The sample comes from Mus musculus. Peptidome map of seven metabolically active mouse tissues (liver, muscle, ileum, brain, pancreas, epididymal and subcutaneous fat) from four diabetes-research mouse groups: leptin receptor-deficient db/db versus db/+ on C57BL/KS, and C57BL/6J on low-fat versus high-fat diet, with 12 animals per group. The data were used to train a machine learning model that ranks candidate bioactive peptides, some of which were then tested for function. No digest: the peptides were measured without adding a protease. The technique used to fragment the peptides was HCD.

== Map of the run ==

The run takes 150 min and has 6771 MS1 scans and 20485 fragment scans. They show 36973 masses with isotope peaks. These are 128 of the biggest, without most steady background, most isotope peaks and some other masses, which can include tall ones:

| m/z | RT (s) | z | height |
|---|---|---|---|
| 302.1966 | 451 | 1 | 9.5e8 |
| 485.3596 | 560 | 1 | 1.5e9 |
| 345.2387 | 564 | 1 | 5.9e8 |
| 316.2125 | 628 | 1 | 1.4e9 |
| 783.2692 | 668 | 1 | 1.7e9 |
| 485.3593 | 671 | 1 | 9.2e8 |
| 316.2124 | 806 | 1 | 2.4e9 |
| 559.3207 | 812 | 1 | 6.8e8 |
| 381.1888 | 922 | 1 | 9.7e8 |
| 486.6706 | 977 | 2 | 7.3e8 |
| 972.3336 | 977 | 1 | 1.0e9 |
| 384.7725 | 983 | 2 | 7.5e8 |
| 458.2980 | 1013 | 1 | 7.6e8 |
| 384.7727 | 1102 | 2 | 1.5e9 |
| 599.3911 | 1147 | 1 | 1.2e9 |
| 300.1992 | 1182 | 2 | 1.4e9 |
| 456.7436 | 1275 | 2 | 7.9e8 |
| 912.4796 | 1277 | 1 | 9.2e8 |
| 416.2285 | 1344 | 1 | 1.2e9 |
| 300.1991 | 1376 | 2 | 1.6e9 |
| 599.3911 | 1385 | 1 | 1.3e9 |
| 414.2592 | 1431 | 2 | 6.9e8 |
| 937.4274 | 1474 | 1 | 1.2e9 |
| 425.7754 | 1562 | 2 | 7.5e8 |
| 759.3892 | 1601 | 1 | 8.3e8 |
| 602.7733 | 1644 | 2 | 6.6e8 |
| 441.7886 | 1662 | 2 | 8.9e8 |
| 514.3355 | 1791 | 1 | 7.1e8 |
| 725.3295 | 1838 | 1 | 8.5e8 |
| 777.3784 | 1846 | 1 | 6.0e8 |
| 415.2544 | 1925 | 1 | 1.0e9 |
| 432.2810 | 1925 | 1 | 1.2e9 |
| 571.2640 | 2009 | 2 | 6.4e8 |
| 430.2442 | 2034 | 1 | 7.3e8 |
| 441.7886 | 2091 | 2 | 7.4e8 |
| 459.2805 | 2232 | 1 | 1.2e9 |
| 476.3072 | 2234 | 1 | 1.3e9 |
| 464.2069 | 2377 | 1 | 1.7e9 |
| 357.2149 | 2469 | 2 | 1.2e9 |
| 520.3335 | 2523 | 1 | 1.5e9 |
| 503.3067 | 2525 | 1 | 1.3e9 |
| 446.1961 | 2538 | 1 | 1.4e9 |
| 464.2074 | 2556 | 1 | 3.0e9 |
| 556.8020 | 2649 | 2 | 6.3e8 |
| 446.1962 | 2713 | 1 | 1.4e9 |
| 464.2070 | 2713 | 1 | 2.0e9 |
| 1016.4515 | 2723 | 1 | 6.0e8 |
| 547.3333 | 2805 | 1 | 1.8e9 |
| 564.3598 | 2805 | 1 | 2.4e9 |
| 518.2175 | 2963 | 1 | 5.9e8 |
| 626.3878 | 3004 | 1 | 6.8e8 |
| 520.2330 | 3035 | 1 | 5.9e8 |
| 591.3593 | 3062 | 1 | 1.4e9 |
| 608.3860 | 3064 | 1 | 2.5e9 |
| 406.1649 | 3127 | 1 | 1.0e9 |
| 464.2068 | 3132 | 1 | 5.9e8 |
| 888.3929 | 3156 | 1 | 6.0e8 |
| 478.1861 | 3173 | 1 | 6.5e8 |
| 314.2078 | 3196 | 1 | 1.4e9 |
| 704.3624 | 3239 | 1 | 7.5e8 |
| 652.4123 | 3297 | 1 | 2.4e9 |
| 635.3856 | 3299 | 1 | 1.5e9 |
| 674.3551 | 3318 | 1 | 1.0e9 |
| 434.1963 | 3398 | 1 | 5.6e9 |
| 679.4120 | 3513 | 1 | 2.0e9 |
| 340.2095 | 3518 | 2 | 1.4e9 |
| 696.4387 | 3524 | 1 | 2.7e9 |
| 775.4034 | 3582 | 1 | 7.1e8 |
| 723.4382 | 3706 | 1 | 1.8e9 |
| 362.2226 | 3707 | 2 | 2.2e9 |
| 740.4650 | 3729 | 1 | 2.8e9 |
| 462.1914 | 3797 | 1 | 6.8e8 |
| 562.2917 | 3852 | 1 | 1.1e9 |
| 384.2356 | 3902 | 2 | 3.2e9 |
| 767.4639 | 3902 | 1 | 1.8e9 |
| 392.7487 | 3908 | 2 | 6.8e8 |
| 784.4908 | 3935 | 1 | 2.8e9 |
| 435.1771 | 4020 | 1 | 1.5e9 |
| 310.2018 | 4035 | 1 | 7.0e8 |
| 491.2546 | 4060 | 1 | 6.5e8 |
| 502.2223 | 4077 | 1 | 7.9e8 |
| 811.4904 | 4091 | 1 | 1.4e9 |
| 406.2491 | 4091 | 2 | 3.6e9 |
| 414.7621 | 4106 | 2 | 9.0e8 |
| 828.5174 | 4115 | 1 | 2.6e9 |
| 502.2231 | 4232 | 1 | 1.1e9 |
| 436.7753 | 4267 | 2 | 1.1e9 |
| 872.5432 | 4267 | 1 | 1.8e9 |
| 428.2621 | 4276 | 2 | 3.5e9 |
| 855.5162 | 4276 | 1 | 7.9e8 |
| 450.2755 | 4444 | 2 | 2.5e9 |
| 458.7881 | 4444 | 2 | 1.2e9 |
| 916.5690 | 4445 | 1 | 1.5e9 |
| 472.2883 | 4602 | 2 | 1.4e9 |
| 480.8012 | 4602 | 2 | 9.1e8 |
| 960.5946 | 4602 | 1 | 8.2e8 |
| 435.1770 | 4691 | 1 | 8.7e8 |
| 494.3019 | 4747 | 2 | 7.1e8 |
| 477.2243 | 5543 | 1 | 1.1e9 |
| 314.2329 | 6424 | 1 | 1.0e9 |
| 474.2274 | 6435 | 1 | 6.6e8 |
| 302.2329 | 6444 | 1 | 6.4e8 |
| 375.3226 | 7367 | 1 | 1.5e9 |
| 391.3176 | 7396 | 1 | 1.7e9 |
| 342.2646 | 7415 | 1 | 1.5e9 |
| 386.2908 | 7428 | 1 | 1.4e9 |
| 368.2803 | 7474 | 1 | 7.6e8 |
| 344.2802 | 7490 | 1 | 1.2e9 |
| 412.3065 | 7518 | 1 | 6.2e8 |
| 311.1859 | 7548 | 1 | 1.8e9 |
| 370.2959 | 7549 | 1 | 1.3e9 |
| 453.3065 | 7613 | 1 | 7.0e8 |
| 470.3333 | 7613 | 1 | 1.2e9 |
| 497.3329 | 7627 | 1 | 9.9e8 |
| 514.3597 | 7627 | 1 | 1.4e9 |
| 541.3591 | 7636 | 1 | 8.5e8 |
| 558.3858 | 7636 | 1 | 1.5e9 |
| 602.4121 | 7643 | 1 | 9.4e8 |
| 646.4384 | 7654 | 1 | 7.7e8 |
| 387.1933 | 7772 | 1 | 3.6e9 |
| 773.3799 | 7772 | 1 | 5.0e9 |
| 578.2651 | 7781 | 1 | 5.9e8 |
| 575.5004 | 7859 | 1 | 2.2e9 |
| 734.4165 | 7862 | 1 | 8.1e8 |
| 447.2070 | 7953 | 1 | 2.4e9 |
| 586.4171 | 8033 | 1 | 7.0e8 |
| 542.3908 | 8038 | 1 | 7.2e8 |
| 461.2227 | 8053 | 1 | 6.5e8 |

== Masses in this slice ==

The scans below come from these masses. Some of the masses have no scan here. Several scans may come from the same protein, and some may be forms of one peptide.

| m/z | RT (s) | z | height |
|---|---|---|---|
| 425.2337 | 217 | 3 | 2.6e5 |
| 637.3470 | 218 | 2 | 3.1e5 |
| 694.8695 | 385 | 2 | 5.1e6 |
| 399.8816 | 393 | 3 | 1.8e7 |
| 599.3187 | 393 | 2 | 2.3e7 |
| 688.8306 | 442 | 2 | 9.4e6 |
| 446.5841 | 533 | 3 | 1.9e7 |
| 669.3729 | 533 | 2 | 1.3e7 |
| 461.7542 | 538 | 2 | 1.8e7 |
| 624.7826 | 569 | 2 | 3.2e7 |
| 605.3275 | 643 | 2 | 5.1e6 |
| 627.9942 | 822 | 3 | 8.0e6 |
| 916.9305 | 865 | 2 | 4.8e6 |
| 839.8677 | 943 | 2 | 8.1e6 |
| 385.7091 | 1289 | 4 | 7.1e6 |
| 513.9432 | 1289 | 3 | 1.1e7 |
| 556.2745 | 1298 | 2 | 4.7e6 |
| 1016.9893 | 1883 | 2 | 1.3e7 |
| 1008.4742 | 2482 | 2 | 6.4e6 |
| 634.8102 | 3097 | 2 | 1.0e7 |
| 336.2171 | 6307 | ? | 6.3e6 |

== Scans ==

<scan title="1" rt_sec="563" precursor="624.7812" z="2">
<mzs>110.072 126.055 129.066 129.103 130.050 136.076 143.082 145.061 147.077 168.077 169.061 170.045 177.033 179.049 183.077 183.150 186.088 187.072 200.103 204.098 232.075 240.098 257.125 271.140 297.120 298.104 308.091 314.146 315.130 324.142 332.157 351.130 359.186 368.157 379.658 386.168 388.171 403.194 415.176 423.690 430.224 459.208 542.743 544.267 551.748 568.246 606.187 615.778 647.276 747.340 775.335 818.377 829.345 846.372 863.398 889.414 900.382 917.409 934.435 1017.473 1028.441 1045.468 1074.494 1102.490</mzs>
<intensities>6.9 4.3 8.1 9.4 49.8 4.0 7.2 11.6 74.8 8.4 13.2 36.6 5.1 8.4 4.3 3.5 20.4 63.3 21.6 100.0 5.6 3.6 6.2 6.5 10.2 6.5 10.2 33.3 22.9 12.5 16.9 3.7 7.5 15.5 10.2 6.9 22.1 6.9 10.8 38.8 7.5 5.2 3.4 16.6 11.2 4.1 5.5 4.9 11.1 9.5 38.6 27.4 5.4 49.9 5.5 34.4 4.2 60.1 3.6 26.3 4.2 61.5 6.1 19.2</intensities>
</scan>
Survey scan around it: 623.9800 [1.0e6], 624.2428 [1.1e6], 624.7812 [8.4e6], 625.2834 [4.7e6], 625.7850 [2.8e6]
Assignment: RAMANCQAAQGQ - 99%
Source protein: Fructose-bisphosphate aldolase B (Aldob, Q91Y97)
Peak annotations: 204.098 -> y2; 147.077 -> y1; 187.072 -> y2-NH3; 1045.468 -> b10; 917.409 -> b9; 846.372 -> b8; 130.050 -> y1-NH3; 423.690 -> b8(2+); 775.335 -> b7; 889.414 -> a9; 314.146 -> y3-H2O; 818.377 -> a8; 1017.473 -> a10; 315.130 -> y3-NH3; 388.171 -> b7(2+); 200.103 -> int QA; 186.088 -> y2-H2O; 1102.490 -> b11; 332.157 -> y3; 544.267 -> b5; 324.142 -> b6(2+); 551.748 -> b11(2+); 647.276 -> b6; 415.176 -> b8-NH3(2+); 379.658 -> b7-NH3(2+); 747.340 -> a7; 129.066 -> y1-H2O; 359.186 -> b3; 430.224 -> b4; 143.082 -> int AA; 386.168 -> y4-NH3; 403.194 -> y4; 271.140 -> int QAA; 257.125 -> int AQG; 1074.494 -> a11; 232.075 -> int CQ; 829.345 -> b8-NH3; 459.208 -> b9(2+); 615.778 -> precursor-H2O(2+); 1028.441 -> b10-NH3; 900.382 -> b9-NH3; 542.743 -> b11-H2O(2+)

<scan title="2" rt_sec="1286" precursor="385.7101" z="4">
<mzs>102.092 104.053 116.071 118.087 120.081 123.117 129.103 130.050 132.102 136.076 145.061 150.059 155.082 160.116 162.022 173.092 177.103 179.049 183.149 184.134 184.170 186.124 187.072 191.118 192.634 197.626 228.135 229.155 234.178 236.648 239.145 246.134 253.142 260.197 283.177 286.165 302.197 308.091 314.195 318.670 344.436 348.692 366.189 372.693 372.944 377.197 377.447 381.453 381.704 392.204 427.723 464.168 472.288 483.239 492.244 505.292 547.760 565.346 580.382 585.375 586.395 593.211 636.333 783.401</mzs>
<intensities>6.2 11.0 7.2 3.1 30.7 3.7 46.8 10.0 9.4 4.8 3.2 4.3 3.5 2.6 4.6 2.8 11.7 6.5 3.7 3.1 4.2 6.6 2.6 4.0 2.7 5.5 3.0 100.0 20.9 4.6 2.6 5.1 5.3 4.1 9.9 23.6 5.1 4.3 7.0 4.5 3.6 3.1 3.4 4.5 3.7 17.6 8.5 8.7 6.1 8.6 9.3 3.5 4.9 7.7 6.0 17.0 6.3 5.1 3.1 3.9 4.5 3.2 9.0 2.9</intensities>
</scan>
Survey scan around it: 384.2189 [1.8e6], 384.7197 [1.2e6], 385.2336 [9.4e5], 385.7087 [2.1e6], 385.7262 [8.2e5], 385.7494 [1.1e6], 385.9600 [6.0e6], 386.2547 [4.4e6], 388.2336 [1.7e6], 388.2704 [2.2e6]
Assignment: KKATQEAFMKRAM - 99%
Source protein: Fructose-bisphosphate aldolase B (Aldob, Q91Y97)
Peak annotations: 129.103 -> b2(2+); 120.081 -> immonium F; 377.197 -> y3; 505.292 -> y4; 104.053 -> immonium M; 427.723 -> y7(2+); 636.333 -> y5; 381.453 -> precursor-NH3(4+); 392.204 -> y6(2+); 483.239 -> y8-H2O(2+); 547.760 -> y9-NH3(2+); 381.704 -> precursor-NH3(4+) isotope; 492.244 -> y8(2+); 253.142 -> b7(3+); 318.670 -> y5(2+); 150.059 -> y1; 783.401 -> y6

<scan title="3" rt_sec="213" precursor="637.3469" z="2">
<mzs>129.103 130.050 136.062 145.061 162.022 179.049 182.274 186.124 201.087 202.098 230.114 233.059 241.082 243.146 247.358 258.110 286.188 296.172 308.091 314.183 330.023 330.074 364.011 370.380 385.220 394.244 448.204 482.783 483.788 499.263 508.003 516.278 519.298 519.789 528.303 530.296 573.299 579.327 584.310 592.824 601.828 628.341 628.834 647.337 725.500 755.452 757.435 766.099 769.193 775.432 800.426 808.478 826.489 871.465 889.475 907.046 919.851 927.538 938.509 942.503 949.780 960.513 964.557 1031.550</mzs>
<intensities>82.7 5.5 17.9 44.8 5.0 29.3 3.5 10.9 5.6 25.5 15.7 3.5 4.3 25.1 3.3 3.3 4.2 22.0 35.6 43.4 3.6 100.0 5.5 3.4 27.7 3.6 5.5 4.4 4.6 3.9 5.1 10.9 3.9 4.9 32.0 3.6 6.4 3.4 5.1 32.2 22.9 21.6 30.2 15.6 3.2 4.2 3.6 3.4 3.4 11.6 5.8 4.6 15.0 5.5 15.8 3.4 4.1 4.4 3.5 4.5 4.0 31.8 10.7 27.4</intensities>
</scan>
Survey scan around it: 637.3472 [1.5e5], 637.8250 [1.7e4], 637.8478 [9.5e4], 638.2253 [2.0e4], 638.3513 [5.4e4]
Assignment: GGKAANKKATQEA - 99%
Source protein: Fructose-bisphosphate aldolase B (Aldob, Q91Y97)
Peak annotations: 314.183 -> b4; 592.824 -> b12(2+); 528.303 -> b11(2+); 960.513 -> y9; 628.834 -> precursor-NH3(2+); 385.220 -> b5; 1031.550 -> y10; 243.146 -> b3; 296.172 -> b4-H2O; 628.341 -> precursor-H2O(2+); 889.475 -> y8; 230.114 -> int TQ; 647.337 -> y6; 826.489 -> b9; 775.432 -> y7; 516.278 -> y10(2+); 186.124 -> int GK; 201.087 -> y2-H2O; 448.204 -> y4; 871.465 -> y8-H2O; 584.310 -> b12-NH3(2+); 519.789 -> b11-NH3(2+); 808.478 -> b9-H2O; 942.503 -> y9-H2O; 927.538 -> b10; 755.452 -> b8; 286.188 -> a4; 519.298 -> b11-H2O(2+); 499.263 -> b6; 258.110 -> int QE

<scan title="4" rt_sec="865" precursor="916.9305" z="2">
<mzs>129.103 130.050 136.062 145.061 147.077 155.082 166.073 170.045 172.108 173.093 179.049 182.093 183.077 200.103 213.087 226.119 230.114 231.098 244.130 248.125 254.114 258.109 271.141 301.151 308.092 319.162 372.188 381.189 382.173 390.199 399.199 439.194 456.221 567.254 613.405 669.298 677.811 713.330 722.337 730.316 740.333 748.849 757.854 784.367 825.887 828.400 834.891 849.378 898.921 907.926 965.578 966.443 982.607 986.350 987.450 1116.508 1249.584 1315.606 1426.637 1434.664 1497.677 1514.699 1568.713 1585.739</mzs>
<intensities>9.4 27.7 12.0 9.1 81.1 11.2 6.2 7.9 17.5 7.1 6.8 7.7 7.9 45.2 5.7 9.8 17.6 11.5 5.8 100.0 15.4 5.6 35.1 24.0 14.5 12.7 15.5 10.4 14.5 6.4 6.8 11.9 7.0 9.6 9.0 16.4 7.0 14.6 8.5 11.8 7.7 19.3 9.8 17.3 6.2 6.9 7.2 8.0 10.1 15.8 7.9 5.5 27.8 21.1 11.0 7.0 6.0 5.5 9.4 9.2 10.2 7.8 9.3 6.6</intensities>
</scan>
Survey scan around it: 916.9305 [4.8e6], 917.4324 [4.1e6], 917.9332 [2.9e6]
Assignment: QAAQGQYVHTGSSGAAATQ - 99%
Source protein: Fructose-bisphosphate aldolase B (Aldob, Q91Y97)
Peak annotations: 248.125 -> y2; 147.077 -> y1; 200.103 -> b2; 271.141 -> b3; 130.050 -> y1-NH3; 301.151 -> y3-H2O; 748.849 -> b16-H2O(2+); 230.114 -> y2-H2O; 172.108 -> a2; 784.367 -> b17-H2O(2+); 907.926 -> precursor-H2O(2+); 372.188 -> y4-H2O; 254.114 -> b3-NH3; 713.330 -> b15-H2O(2+); 382.173 -> b4-NH3; 319.162 -> y3; 439.194 -> b5-NH3; 730.316 -> b7-NH3; 231.098 -> y2-NH3; 155.082 -> int AT-H2O; 987.450 -> y11; 381.189 -> b4-H2O; 1497.677 -> b16-NH3; 757.854 -> b16(2+); 226.119 -> int AAT-H2O; 567.254 -> b6-NH3; 1426.637 -> b15-NH3; 1568.713 -> b17-NH3; 1434.664 -> y15; 145.061 -> int GS; 722.337 -> b15(2+); 183.077 -> b2-NH3; 1514.699 -> b16; 182.093 -> b2-H2O; 834.891 -> b18-H2O(2+); 173.093 -> int AT; 456.221 -> b5; 677.811 -> b14-H2O(2+); 828.400 -> b8-H2O; 399.199 -> b4; 1585.739 -> b17; 390.199 -> y4; 1249.584 -> y13; 244.130 -> int AAT; 1315.606 -> b13; 966.443 -> b9-NH3

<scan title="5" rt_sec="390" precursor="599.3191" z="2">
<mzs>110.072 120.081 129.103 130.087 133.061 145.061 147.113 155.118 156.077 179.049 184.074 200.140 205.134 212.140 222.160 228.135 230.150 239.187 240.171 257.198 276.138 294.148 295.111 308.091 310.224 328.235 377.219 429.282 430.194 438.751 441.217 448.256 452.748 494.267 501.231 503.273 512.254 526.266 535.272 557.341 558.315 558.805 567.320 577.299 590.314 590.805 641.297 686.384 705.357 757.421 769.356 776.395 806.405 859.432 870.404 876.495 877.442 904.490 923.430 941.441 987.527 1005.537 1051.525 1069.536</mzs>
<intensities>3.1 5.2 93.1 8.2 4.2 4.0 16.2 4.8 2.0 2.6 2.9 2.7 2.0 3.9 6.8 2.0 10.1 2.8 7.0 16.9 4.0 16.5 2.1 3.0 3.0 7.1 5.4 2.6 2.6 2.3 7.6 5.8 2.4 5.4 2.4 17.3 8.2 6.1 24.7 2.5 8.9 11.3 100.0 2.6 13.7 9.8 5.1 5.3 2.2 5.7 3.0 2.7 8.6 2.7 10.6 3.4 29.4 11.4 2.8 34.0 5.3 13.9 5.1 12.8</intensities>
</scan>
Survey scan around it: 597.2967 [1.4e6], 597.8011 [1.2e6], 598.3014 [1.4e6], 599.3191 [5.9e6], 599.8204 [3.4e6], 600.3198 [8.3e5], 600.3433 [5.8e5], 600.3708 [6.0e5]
Assignment: KKATQEAFM(ox)K - 99%
Source protein: Fructose-bisphosphate aldolase B (Aldob, Q91Y97)
Peak annotations: 567.320 -> precursor-CH4SO(2+); 129.103 -> y1-H2O; 941.441 -> y8; 877.442 -> y8-CH4SO; 535.272 -> y9(2+); 503.273 -> y9-CH4SO(2+); 257.198 -> b2; 294.148 -> y2; 147.113 -> y1; 1005.537 -> y9-CH4SO; 590.314 -> precursor-H2O(2+); 1069.536 -> y9; 904.490 -> b8; 870.404 -> y7; 230.150 -> y2-CH4SO; 590.805 -> precursor-NH3(2+); 806.405 -> y7-CH4SO; 512.254 -> y4; 130.087 -> y1-NH3; 441.217 -> y3; 328.235 -> b3; 240.171 -> b2-NH3; 526.266 -> b9(2+); 448.256 -> y4-CH4SO; 757.421 -> b7; 377.219 -> y3-CH4SO; 987.527 -> b9-CH4SO; 686.384 -> b6; 120.081 -> immonium F; 1051.525 -> b9; 641.297 -> y5; 276.138 -> y2-H2O; 876.495 -> a8; 769.356 -> y6; 310.224 -> b3-H2O; 923.430 -> y8-H2O; 239.187 -> b2-H2O; 577.299 -> y5-CH4SO; 430.194 -> int ATQE; 429.282 -> b4; 557.341 -> b5; 452.748 -> b8(2+); 705.357 -> y6-CH4SO

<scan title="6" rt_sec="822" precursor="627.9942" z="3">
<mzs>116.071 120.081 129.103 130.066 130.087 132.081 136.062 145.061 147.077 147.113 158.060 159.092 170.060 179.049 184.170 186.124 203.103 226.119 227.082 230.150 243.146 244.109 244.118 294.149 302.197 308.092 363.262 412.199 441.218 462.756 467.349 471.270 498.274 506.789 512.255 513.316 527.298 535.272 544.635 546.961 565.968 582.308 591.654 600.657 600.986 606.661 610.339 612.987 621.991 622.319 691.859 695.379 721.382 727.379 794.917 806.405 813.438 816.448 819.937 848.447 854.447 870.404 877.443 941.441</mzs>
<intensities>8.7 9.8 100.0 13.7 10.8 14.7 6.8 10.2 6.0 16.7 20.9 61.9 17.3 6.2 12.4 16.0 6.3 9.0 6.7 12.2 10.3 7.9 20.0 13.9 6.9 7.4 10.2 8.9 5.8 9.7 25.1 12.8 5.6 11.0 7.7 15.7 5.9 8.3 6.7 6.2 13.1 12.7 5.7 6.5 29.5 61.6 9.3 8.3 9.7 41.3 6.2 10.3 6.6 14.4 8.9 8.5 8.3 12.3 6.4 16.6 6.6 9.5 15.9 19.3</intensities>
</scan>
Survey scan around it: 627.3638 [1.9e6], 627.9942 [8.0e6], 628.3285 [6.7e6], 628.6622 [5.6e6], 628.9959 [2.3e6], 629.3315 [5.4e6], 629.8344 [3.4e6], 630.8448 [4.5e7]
Compared with scan 5, this peptide measures about 684.34 Da heavier. Recurring here: scan 5's y1, y2, y3, y4, y7, y8 and y9(2+). Shifted by that mass, divided by the ion's charge: that scan's b8(2+) to 794.917 (b15(2+) here).
Assignment: WGGKAANKKATQEAFM(ox)K - 99%
Source protein: Fructose-bisphosphate aldolase B (Aldob, Q91Y97)
Peak annotations: 129.103 -> y1-H2O; 159.092 -> immonium W; 606.661 -> precursor-CH4SO(3+); 622.319 -> precursor-NH3(3+); 941.441 -> y8; 147.113 -> y1; 848.447 -> y16(2+); 877.443 -> y8-CH4SO; 727.379 -> y13(2+); 294.149 -> y2; 565.968 -> y16(3+); 471.270 -> b9(2+); 816.448 -> y16-CH4SO(2+); 230.150 -> y2-CH4SO; 506.789 -> b10(2+); 130.087 -> y1-NH3; 243.146 -> int GGK; 695.379 -> y13-CH4SO(2+); 120.081 -> immonium F; 462.756 -> b9-NH3(2+); 621.991 -> precursor-H2O(3+); 870.404 -> y7; 412.199 -> b4-NH3; 794.917 -> b15(2+); 806.405 -> y7-CH4SO; 535.272 -> y9(2+); 813.438 -> b8; 244.109 -> b2; 512.255 -> y4; 721.382 -> b14(2+); 819.937 -> y15(2+); 691.859 -> y12(2+); 546.961 -> y15(3+); 441.218 -> y3; 498.274 -> b10-NH3(2+)

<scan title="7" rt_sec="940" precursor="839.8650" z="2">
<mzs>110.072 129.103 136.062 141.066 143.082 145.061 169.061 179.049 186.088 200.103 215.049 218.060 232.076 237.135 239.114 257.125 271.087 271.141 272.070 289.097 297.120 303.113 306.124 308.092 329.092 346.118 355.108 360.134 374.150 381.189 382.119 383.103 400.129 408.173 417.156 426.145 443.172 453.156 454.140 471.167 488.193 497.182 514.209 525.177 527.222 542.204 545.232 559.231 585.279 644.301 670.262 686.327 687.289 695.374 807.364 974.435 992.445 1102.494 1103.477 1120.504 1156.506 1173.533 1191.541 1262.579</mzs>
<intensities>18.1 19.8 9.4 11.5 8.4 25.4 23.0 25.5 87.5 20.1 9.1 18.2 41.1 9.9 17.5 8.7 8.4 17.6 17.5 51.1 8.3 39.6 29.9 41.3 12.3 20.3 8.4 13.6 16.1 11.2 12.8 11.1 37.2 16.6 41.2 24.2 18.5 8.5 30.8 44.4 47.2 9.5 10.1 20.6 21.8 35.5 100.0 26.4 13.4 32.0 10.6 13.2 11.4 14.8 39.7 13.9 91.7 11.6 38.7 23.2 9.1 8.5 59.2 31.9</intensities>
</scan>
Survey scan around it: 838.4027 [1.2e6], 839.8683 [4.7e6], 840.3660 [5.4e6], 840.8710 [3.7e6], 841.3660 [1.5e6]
Assignment: ANCQAAQGQYVHTGSSG - 99%
Source protein: Fructose-bisphosphate aldolase B (Aldob, Q91Y97)
Peak annotations: 545.232 -> y6; 992.445 -> y10; 186.088 -> b2; 1191.541 -> y12; 289.097 -> b3; 488.193 -> b5; 471.167 -> b5-NH3; 417.156 -> b4; 232.076 -> int CQ; 807.364 -> y8; 303.113 -> int CQA; 1103.477 -> y11-NH3; 400.129 -> b4-NH3; 542.204 -> b6-NH3; 644.301 -> y7; 1262.579 -> y13; 559.231 -> b6; 145.061 -> y2-H2O; 1120.504 -> y11; 169.061 -> b2-NH3; 527.222 -> y6-H2O; 346.118 -> int NCQ; 200.103 -> int QA; 218.060 -> int NC; 110.072 -> immonium H; 271.141 -> int QAA; 239.114 -> int HT; 272.070 -> b3-NH3; 408.173 -> y5; 374.150 -> int CQAA; 974.435 -> y10-H2O; 1102.494 -> y11-H2O; 687.289 -> b7; 670.262 -> b7-NH3; 237.135 -> int VH; 257.125 -> int AQG; 1173.533 -> y12-H2O; 271.087 -> b3-H2O; 143.082 -> int AA

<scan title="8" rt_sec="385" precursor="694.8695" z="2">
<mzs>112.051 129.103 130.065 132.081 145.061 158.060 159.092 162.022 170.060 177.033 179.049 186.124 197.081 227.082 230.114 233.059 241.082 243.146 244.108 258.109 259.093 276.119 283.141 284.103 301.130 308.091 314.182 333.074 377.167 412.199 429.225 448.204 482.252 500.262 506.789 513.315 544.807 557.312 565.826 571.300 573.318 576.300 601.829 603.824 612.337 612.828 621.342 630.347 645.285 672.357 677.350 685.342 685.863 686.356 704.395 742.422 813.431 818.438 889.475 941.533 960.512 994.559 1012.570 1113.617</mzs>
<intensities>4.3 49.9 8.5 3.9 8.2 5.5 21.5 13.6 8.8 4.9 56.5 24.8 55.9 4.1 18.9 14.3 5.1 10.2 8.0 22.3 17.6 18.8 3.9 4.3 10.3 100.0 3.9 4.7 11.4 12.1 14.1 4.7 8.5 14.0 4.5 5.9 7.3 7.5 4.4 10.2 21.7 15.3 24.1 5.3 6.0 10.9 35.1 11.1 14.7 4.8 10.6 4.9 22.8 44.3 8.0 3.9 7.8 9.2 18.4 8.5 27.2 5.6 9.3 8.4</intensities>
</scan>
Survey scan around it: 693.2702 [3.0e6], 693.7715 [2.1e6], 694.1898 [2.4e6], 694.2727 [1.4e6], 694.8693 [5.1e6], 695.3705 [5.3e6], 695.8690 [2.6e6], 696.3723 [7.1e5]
Relative to scan 6, this peptide measures about 493.24 Da lighter. Shared peaks include that scan's b2, b8 and b10(2+). Shifted by that mass, divided by the ion's charge: that scan's y7 to 377.167 (y3 here), y8 to 448.204 (y4 here), y15(2+) to 573.318 (y11(2+) here), y16(2+) to 601.829 (y12(2+) here).
Assignment: WGGKAANKKATQE - 99%
Source protein: Fructose-bisphosphate aldolase B (Aldob, Q91Y97)
Peak annotations: 686.356 -> precursor-NH3(2+); 621.342 -> b12(2+); 960.512 -> y9; 186.124 -> int GK; 601.829 -> y12(2+); 685.863 -> precursor-H2O(2+); 258.109 -> y2-H2O; 573.318 -> y11(2+); 159.092 -> immonium W; 230.114 -> int TQ; 276.119 -> y2; 889.475 -> y8; 259.093 -> y2-NH3; 576.300 -> y5; 429.225 -> b4; 500.262 -> b5; 412.199 -> b4-NH3; 377.167 -> y3; 612.828 -> b12-NH3(2+); 301.130 -> b3; 571.300 -> b6; 243.146 -> int NK; 1012.570 -> b10; 818.438 -> y7; 482.252 -> b5-H2O; 941.533 -> b9; 1113.617 -> b11; 244.108 -> b2; 704.395 -> y6; 813.431 -> b8; 557.312 -> b11(2+); 544.807 -> y10(2+); 612.337 -> b12-H2O(2+); 994.559 -> b10-H2O; 685.342 -> b7; 448.204 -> y4; 506.789 -> b10(2+); 314.182 -> int ANK

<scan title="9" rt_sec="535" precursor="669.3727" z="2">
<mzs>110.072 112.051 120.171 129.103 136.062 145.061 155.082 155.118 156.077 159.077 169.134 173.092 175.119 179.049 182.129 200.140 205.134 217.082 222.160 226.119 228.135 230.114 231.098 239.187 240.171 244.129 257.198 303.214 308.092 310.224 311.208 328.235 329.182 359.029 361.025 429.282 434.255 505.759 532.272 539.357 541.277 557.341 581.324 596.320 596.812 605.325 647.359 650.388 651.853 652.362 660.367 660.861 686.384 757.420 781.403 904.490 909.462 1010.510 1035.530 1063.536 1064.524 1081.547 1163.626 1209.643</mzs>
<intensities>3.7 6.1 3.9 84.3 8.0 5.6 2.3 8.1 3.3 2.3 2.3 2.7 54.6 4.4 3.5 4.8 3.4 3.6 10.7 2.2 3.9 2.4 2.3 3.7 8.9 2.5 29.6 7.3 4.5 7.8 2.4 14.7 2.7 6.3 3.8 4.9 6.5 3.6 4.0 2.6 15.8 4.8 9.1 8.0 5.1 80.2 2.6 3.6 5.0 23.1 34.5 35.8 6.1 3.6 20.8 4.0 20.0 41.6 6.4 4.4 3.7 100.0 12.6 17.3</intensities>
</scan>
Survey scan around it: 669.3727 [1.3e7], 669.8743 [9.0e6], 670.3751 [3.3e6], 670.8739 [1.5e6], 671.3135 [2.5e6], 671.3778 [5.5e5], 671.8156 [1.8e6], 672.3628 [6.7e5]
Compared with scan 2, this peptide measures about 202.08 Da lighter. Shifted by that mass: scan 2's y3 to 175.119 (y1 here), y4 to 303.214 (y2 here), y5 to 434.255 (y3 here), y6 to 581.324 (y4 here).
Assignment: KKATQEAFMKR - 99%
Source protein: Fructose-bisphosphate aldolase B (Aldob, Q91Y97)
Peak annotations: 1081.547 -> y9; 605.325 -> y10(2+); 175.119 -> y1; 1010.510 -> y8; 660.861 -> precursor-NH3(2+); 660.367 -> precursor-H2O(2+); 257.198 -> b2; 652.362 -> y5; 781.403 -> y6; 909.462 -> y7; 1209.643 -> y10; 541.277 -> y9(2+); 328.235 -> b3; 1163.626 -> b10; 581.324 -> y4; 240.171 -> b2-NH3; 596.320 -> y10-H2O(2+); 310.224 -> b3-H2O; 303.214 -> y2; 434.255 -> y3; 1035.530 -> b9; 686.384 -> b6; 596.812 -> y10-NH3(2+); 429.282 -> b4; 200.140 -> int KA; 557.341 -> b5; 1063.536 -> y9-H2O; 904.490 -> b8; 532.272 -> y9-H2O(2+); 1064.524 -> y9-NH3; 239.187 -> b2-H2O; 757.420 -> b7; 505.759 -> y8(2+); 173.092 -> int AT; 311.208 -> b3-NH3; 230.114 -> int TQ; 155.082 -> int AT-H2O

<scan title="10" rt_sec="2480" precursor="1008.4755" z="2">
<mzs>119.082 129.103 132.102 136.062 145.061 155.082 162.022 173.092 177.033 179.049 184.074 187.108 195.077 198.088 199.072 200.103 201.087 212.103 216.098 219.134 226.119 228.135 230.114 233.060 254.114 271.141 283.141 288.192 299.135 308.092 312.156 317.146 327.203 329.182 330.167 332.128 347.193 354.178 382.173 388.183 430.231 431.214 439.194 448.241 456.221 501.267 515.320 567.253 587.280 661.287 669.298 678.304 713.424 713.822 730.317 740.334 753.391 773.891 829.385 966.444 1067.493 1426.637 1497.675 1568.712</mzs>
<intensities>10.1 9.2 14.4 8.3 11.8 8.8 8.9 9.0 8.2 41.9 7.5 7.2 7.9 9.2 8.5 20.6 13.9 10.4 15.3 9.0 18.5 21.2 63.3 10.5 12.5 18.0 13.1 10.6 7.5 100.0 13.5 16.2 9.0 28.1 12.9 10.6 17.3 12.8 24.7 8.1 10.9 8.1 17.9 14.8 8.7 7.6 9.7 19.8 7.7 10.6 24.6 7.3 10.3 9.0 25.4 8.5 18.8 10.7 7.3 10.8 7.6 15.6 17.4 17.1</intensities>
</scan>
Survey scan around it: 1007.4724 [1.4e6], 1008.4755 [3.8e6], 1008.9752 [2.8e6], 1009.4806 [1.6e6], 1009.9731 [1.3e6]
Assignment: (pyro)-QAAQGQYVHTGSSGAAATQSL - 99%
Source protein: Fructose-bisphosphate aldolase B (Aldob, Q91Y97)
Peak annotations: 329.182 -> y3-H2O; 730.317 -> b7; 382.173 -> b4; 669.298 -> b14-H2O(2+); 200.103 -> int GAA; 567.253 -> b6; 226.119 -> a3; 271.141 -> int AAQ; 439.194 -> b5; 1497.675 -> b16; 347.193 -> y3; 1568.712 -> b17; 317.146 -> int TQS; 1426.637 -> b15; 216.098 -> int SGA; 448.241 -> y4; 132.102 -> y1; 330.167 -> y3-NH3; 354.178 -> a4; 254.114 -> b3; 430.231 -> y4-H2O; 966.444 -> b9; 198.088 -> int SGA-H2O; 713.822 -> b15(2+); 219.134 -> y2; 155.082 -> a2; 740.334 -> b16-H2O(2+); 431.214 -> y4-NH3; 388.183 -> int ATQS; 501.267 -> y5-H2O; 1067.493 -> b10; 299.135 -> int TQS-H2O; 678.304 -> b14(2+); 829.385 -> b8

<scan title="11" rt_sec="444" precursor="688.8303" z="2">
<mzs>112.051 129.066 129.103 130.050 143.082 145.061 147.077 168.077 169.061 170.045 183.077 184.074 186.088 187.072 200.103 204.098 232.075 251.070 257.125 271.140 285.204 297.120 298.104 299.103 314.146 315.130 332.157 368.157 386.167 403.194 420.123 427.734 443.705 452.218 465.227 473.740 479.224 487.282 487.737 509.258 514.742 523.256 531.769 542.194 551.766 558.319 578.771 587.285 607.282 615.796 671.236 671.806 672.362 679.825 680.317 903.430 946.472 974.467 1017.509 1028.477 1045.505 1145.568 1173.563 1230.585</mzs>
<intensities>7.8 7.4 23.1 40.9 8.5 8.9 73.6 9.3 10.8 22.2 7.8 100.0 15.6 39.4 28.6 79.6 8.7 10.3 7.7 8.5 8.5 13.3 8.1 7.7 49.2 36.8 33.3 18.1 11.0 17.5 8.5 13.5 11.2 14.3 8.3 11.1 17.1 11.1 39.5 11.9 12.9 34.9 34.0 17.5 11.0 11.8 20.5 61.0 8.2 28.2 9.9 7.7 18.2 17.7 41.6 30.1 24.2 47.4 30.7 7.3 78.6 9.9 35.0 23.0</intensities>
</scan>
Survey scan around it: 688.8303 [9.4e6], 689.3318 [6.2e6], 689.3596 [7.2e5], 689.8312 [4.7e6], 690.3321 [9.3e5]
Relative to scan 1, the neutral mass is about 128.10 Da heavier. The peaks in common include scan 1's y1, y2, y3 and y4. Moved by the same mass, divided by the ion's charge: that scan's b3 to 487.282 (b4 here), b4 to 558.319 (b5 here), b5 to 672.362 (b6 here), b7 to 903.430 (b8 here), b7(2+) to 452.218 (b8(2+) here).
Assignment: KRAMANCQAAQGQ - 99%
Source protein: Fructose-bisphosphate aldolase B (Aldob, Q91Y97)
Peak annotations: 204.098 -> y2; 1045.505 -> b10; 147.077 -> y1; 587.285 -> b11(2+); 314.146 -> y3-H2O; 974.467 -> b9; 680.317 -> precursor-NH3(2+); 130.050 -> y1-NH3; 487.737 -> b9(2+); 187.072 -> y2-NH3; 315.130 -> y3-NH3; 1173.563 -> b11; 523.256 -> b10(2+); 332.157 -> y3; 1017.509 -> a10; 903.430 -> b8; 200.103 -> int QA; 615.796 -> b12(2+); 946.472 -> a9; 1230.585 -> b12; 578.771 -> b11-NH3(2+); 672.362 -> b6; 679.825 -> precursor-H2O(2+); 403.194 -> y4; 479.224 -> b9-NH3(2+); 186.088 -> y2-H2O; 452.218 -> b8(2+); 514.742 -> b10-NH3(2+); 558.319 -> b5; 443.705 -> b8-NH3(2+); 487.282 -> b4; 386.167 -> y4-NH3; 1145.568 -> a11; 232.075 -> int CQ; 271.140 -> int QAA; 143.082 -> int AA; 285.204 -> b2; 607.282 -> b12-NH3(2+); 257.125 -> int AQG; 129.066 -> y1-H2O; 1028.477 -> b10-NH3

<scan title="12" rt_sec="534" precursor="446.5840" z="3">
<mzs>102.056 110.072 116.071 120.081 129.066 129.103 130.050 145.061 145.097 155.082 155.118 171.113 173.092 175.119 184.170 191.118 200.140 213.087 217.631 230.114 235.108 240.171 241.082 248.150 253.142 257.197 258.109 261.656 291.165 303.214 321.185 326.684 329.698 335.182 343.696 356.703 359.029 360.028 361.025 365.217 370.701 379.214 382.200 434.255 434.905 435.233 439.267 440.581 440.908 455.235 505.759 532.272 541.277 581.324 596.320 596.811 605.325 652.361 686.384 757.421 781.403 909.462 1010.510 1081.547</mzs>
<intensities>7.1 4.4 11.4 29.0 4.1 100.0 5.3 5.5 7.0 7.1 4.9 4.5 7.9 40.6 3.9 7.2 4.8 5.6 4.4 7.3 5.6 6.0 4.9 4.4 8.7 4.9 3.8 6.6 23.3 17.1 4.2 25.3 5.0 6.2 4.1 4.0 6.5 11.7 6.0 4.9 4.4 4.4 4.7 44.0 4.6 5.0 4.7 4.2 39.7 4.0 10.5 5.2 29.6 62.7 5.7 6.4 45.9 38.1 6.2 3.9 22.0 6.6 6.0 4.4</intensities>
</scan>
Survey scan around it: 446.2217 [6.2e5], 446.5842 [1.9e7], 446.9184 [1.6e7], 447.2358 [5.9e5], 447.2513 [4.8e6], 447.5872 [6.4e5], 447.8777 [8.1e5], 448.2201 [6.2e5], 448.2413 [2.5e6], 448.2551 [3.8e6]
Same neutral mass as scan 9, at another charge and at about the same time. The peaks in common include that scan's y5, y6, y7, y8, y8(2+), y9, y9(2+) and y10(2+).
Assignment: KKATQEAFMKR - 99%
Source protein: Fructose-bisphosphate aldolase B (Aldob, Q91Y97)
Peak annotations: 129.103 -> b2(2+); 581.324 -> y4; 605.325 -> y10(2+); 434.255 -> y3; 175.119 -> y1; 440.908 -> precursor-NH3(3+); 652.361 -> y5; 541.277 -> y9(2+); 120.081 -> immonium F; 326.684 -> y5(2+); 291.165 -> y4(2+); 781.403 -> y6; 303.214 -> y2; 505.759 -> y8(2+); 173.092 -> int AT; 230.114 -> int TQ; 155.082 -> int AT-H2O; 102.056 -> immonium E; 145.097 -> int AT-CO; 909.462 -> y7; 596.811 -> y10-NH3(2+); 686.384 -> b6; 335.182 -> b6-NH3(2+); 1010.510 -> y8; 240.171 -> b2-NH3; 596.320 -> y10-H2O(2+); 532.272 -> y9-H2O(2+); 257.197 -> b2; 200.140 -> int KA; 382.200 -> y6-H2O(2+); 370.701 -> b7-NH3(2+); 217.631 -> y3(2+); 379.214 -> b7(2+); 1081.547 -> y9; 440.581 -> precursor-H2O(3+); 343.696 -> b6(2+); 455.235 -> y7(2+); 757.421 -> b7; 258.109 -> int QE

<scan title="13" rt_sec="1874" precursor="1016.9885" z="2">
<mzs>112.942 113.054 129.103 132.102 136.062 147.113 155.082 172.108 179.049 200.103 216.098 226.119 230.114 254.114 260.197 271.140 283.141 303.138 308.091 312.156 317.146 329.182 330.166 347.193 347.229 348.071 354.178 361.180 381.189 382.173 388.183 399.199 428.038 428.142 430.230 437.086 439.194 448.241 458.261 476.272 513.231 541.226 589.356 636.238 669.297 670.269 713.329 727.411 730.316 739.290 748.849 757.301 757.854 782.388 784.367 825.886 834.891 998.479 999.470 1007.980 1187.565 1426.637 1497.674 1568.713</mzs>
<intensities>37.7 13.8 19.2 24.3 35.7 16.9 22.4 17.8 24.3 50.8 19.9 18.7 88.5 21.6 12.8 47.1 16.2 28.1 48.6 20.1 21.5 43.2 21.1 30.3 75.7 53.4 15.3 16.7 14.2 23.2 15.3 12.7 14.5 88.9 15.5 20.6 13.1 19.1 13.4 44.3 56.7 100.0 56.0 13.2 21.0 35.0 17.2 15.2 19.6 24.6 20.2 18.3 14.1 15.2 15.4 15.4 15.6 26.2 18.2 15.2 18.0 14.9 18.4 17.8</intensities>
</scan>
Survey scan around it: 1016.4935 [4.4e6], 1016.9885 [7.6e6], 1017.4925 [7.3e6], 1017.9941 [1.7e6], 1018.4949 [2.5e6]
Against scan 10, this peptide measures about 17.03 Da heavier. Shared peaks include scan 10's y1, y3 and y4. Shifted by that mass: that scan's b3 to 271.140, b4 to 399.199.
Assignment: QAAQGQYVHTGSSGAAATQSL - 90%
Source protein: Fructose-bisphosphate aldolase B (Aldob, Q91Y97)
Peak annotations: 200.103 -> b2; 271.140 -> b3; 329.182 -> y3-H2O; 347.193 -> y3; 132.102 -> y1; 382.173 -> b4-NH3; 254.114 -> b3-NH3; 317.146 -> int TQS; 330.166 -> y3-NH3; 748.849 -> b16-H2O(2+); 216.098 -> int SGA; 730.316 -> b7-NH3; 448.241 -> y4; 1497.674 -> b16-NH3; 1187.565 -> y13; 172.108 -> a2; 1568.713 -> b17-NH3; 713.329 -> b15-H2O(2+); 834.891 -> b18-H2O(2+); 430.230 -> y4-H2O; 784.367 -> b17-H2O(2+); 388.183 -> int ATQS; 1007.980 -> precursor-H2O(2+); 1426.637 -> b15-NH3; 381.189 -> b4-H2O; 757.854 -> b16(2+); 439.194 -> b5-NH3; 399.199 -> b4

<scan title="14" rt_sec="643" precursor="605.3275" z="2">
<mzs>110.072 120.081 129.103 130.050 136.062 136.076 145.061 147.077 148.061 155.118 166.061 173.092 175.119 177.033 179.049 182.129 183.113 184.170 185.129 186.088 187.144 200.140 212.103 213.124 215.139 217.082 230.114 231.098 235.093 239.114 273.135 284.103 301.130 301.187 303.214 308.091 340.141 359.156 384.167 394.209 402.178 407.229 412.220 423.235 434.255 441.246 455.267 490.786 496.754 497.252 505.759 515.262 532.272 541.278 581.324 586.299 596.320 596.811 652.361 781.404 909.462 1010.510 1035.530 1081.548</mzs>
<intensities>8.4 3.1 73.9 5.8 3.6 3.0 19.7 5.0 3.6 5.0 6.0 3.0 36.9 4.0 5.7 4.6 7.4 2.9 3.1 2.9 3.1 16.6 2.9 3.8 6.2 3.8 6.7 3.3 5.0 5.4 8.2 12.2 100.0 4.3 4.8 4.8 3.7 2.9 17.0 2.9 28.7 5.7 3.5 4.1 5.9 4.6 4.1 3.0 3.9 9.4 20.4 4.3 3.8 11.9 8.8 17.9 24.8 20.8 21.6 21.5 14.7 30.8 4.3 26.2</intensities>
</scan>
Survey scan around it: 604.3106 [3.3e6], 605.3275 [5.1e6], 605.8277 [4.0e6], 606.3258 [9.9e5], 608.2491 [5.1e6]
Compared with scan 12, this peptide measures about 128.09 Da lighter. Shared peaks include scan 12's y4, y5, y6, y7, y8, y8(2+), y9 and y9(2+).
Assignment: KATQEAFMKR - 99%
Source protein: Fructose-bisphosphate aldolase B (Aldob, Q91Y97)
Peak annotations: 175.119 -> y1; 1010.510 -> y8; 1081.548 -> y9; 596.320 -> precursor-H2O(2+); 652.361 -> y5; 781.404 -> y6; 596.811 -> precursor-NH3(2+); 505.759 -> y8(2+); 200.140 -> b2; 909.462 -> y7; 541.278 -> y9(2+); 581.324 -> y4; 183.113 -> b2-NH3; 230.114 -> int TQ; 434.255 -> y3; 303.214 -> y2; 182.129 -> b2-H2O; 301.187 -> b3; 1035.530 -> b9; 496.754 -> y8-H2O(2+); 532.272 -> y9-H2O(2+); 412.220 -> b4-NH3; 120.081 -> immonium F; 173.092 -> int AT; 359.156 -> int TQE; 212.103 -> int TQ-H2O

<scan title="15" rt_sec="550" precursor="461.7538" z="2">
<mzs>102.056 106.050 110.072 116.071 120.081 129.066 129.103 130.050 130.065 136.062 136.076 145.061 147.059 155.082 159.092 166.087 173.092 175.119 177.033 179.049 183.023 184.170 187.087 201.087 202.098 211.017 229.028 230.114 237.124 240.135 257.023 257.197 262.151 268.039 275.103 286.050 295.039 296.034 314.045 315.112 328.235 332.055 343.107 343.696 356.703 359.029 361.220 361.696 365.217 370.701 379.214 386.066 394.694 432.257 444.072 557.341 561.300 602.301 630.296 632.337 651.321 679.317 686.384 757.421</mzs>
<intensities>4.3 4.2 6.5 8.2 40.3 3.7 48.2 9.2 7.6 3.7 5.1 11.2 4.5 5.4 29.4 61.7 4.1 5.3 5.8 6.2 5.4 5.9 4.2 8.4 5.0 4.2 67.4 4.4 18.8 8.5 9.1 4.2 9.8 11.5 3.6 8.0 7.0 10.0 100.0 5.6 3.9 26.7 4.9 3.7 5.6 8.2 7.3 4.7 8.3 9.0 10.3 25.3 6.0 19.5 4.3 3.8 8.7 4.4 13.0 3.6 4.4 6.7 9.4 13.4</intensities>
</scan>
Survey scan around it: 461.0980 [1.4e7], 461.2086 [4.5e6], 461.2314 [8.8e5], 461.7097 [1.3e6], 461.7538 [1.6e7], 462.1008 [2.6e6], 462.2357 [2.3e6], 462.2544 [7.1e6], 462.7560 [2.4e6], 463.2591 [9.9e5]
Against scan 12, this peptide measures about 415.24 Da lighter. Recurring here: that scan's b2, b6, b6(2+), b7 and b7(2+). Shifted by that mass: scan 12's y4 to 166.087 (y1 here), y5 to 237.124 (y2 here).
Assignment: KKATQEAF - 99%
Source protein: Fructose-bisphosphate aldolase B (Aldob, Q91Y97)
Peak annotations: 166.087 -> y1; 120.081 -> immonium F; 237.124 -> y2; 757.421 -> b7; 379.214 -> b7(2+); 686.384 -> b6; 370.701 -> b7-NH3(2+); 102.056 -> immonium E; 257.197 -> b2; 328.235 -> b3; 557.341 -> b5; 343.696 -> b6(2+)

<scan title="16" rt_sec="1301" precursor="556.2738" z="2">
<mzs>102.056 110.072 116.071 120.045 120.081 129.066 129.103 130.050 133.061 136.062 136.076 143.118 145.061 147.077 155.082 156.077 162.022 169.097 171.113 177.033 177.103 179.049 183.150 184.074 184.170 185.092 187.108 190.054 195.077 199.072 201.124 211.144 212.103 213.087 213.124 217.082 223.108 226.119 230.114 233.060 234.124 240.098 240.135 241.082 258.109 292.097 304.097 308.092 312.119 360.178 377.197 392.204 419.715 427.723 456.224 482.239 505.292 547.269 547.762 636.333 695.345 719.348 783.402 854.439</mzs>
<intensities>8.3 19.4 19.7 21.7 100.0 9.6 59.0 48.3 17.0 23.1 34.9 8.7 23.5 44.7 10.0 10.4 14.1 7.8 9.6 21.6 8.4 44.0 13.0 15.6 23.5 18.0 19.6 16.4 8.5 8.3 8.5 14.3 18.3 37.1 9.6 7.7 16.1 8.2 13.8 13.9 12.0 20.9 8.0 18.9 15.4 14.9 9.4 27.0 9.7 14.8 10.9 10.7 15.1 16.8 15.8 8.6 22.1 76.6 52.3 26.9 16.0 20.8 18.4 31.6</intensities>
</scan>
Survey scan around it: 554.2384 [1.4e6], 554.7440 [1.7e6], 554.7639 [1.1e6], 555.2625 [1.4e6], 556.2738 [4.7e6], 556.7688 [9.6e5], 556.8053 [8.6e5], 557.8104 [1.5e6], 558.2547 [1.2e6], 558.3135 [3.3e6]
Compared with scan 2, this peptide measures about 428.28 Da lighter. The peaks in common include scan 2's y3, y4, y5, y6, y6(2+) and y7(2+).
Assignment: QEAFMKRAM - 99%
Source protein: Fructose-bisphosphate aldolase B (Aldob, Q91Y97)
Peak annotations: 120.081 -> immonium F; 547.269 -> precursor-H2O(2+); 547.762 -> precursor-NH3(2+); 854.439 -> y7; 636.333 -> y5; 505.292 -> y4; 240.098 -> b2-H2O; 241.082 -> b2-NH3; 783.402 -> y6; 427.723 -> y7(2+); 258.109 -> b2; 230.114 -> a2; 377.197 -> y3; 392.204 -> y6(2+); 312.119 -> b3-NH3; 102.056 -> immonium E

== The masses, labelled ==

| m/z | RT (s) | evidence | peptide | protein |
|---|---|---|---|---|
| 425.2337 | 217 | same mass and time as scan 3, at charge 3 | GGKAANKKATQEA | Aldob |
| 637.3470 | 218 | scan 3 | GGKAANKKATQEA | Aldob |
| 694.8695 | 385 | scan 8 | WGGKAANKKATQE | Aldob |
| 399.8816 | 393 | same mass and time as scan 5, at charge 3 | KKATQEAFM(ox)K | Aldob |
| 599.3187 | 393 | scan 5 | KKATQEAFM(ox)K | Aldob |
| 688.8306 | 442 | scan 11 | KRAMANCQAAQGQ | Aldob |
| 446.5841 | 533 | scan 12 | KKATQEAFMKR | Aldob |
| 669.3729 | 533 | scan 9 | KKATQEAFMKR | Aldob |
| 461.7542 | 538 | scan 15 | KKATQEAF | Aldob |
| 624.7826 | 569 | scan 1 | RAMANCQAAQGQ | Aldob |
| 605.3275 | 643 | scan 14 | KATQEAFMKR | Aldob |
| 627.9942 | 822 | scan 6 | WGGKAANKKATQEAFM(ox)K | Aldob |
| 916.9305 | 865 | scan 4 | QAAQGQYVHTGSSGAAATQ | Aldob |
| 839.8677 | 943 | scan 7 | ANCQAAQGQYVHTGSSG | Aldob |
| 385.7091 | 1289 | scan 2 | KKATQEAFMKRAM | Aldob |
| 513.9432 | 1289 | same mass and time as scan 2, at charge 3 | KKATQEAFMKRAM | Aldob |
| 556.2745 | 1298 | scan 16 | QEAFMKRAM | Aldob |
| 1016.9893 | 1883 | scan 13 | QAAQGQYVHTGSSGAAATQSL | Aldob |
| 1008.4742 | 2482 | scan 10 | (pyro)-QAAQGQYVHTGSSGAAATQSL | Aldob |
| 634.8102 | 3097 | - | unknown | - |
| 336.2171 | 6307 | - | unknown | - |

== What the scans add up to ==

- Scans 1, 2, 3, 4, 5, 6, 7, 8, 9, 10, 11, 12, 13, 14, 15 and 16: 14 peptides of Fructose-bisphosphate aldolase B (Aldob, Q91Y97). These scans cover residues 314-357 of its 364 residues.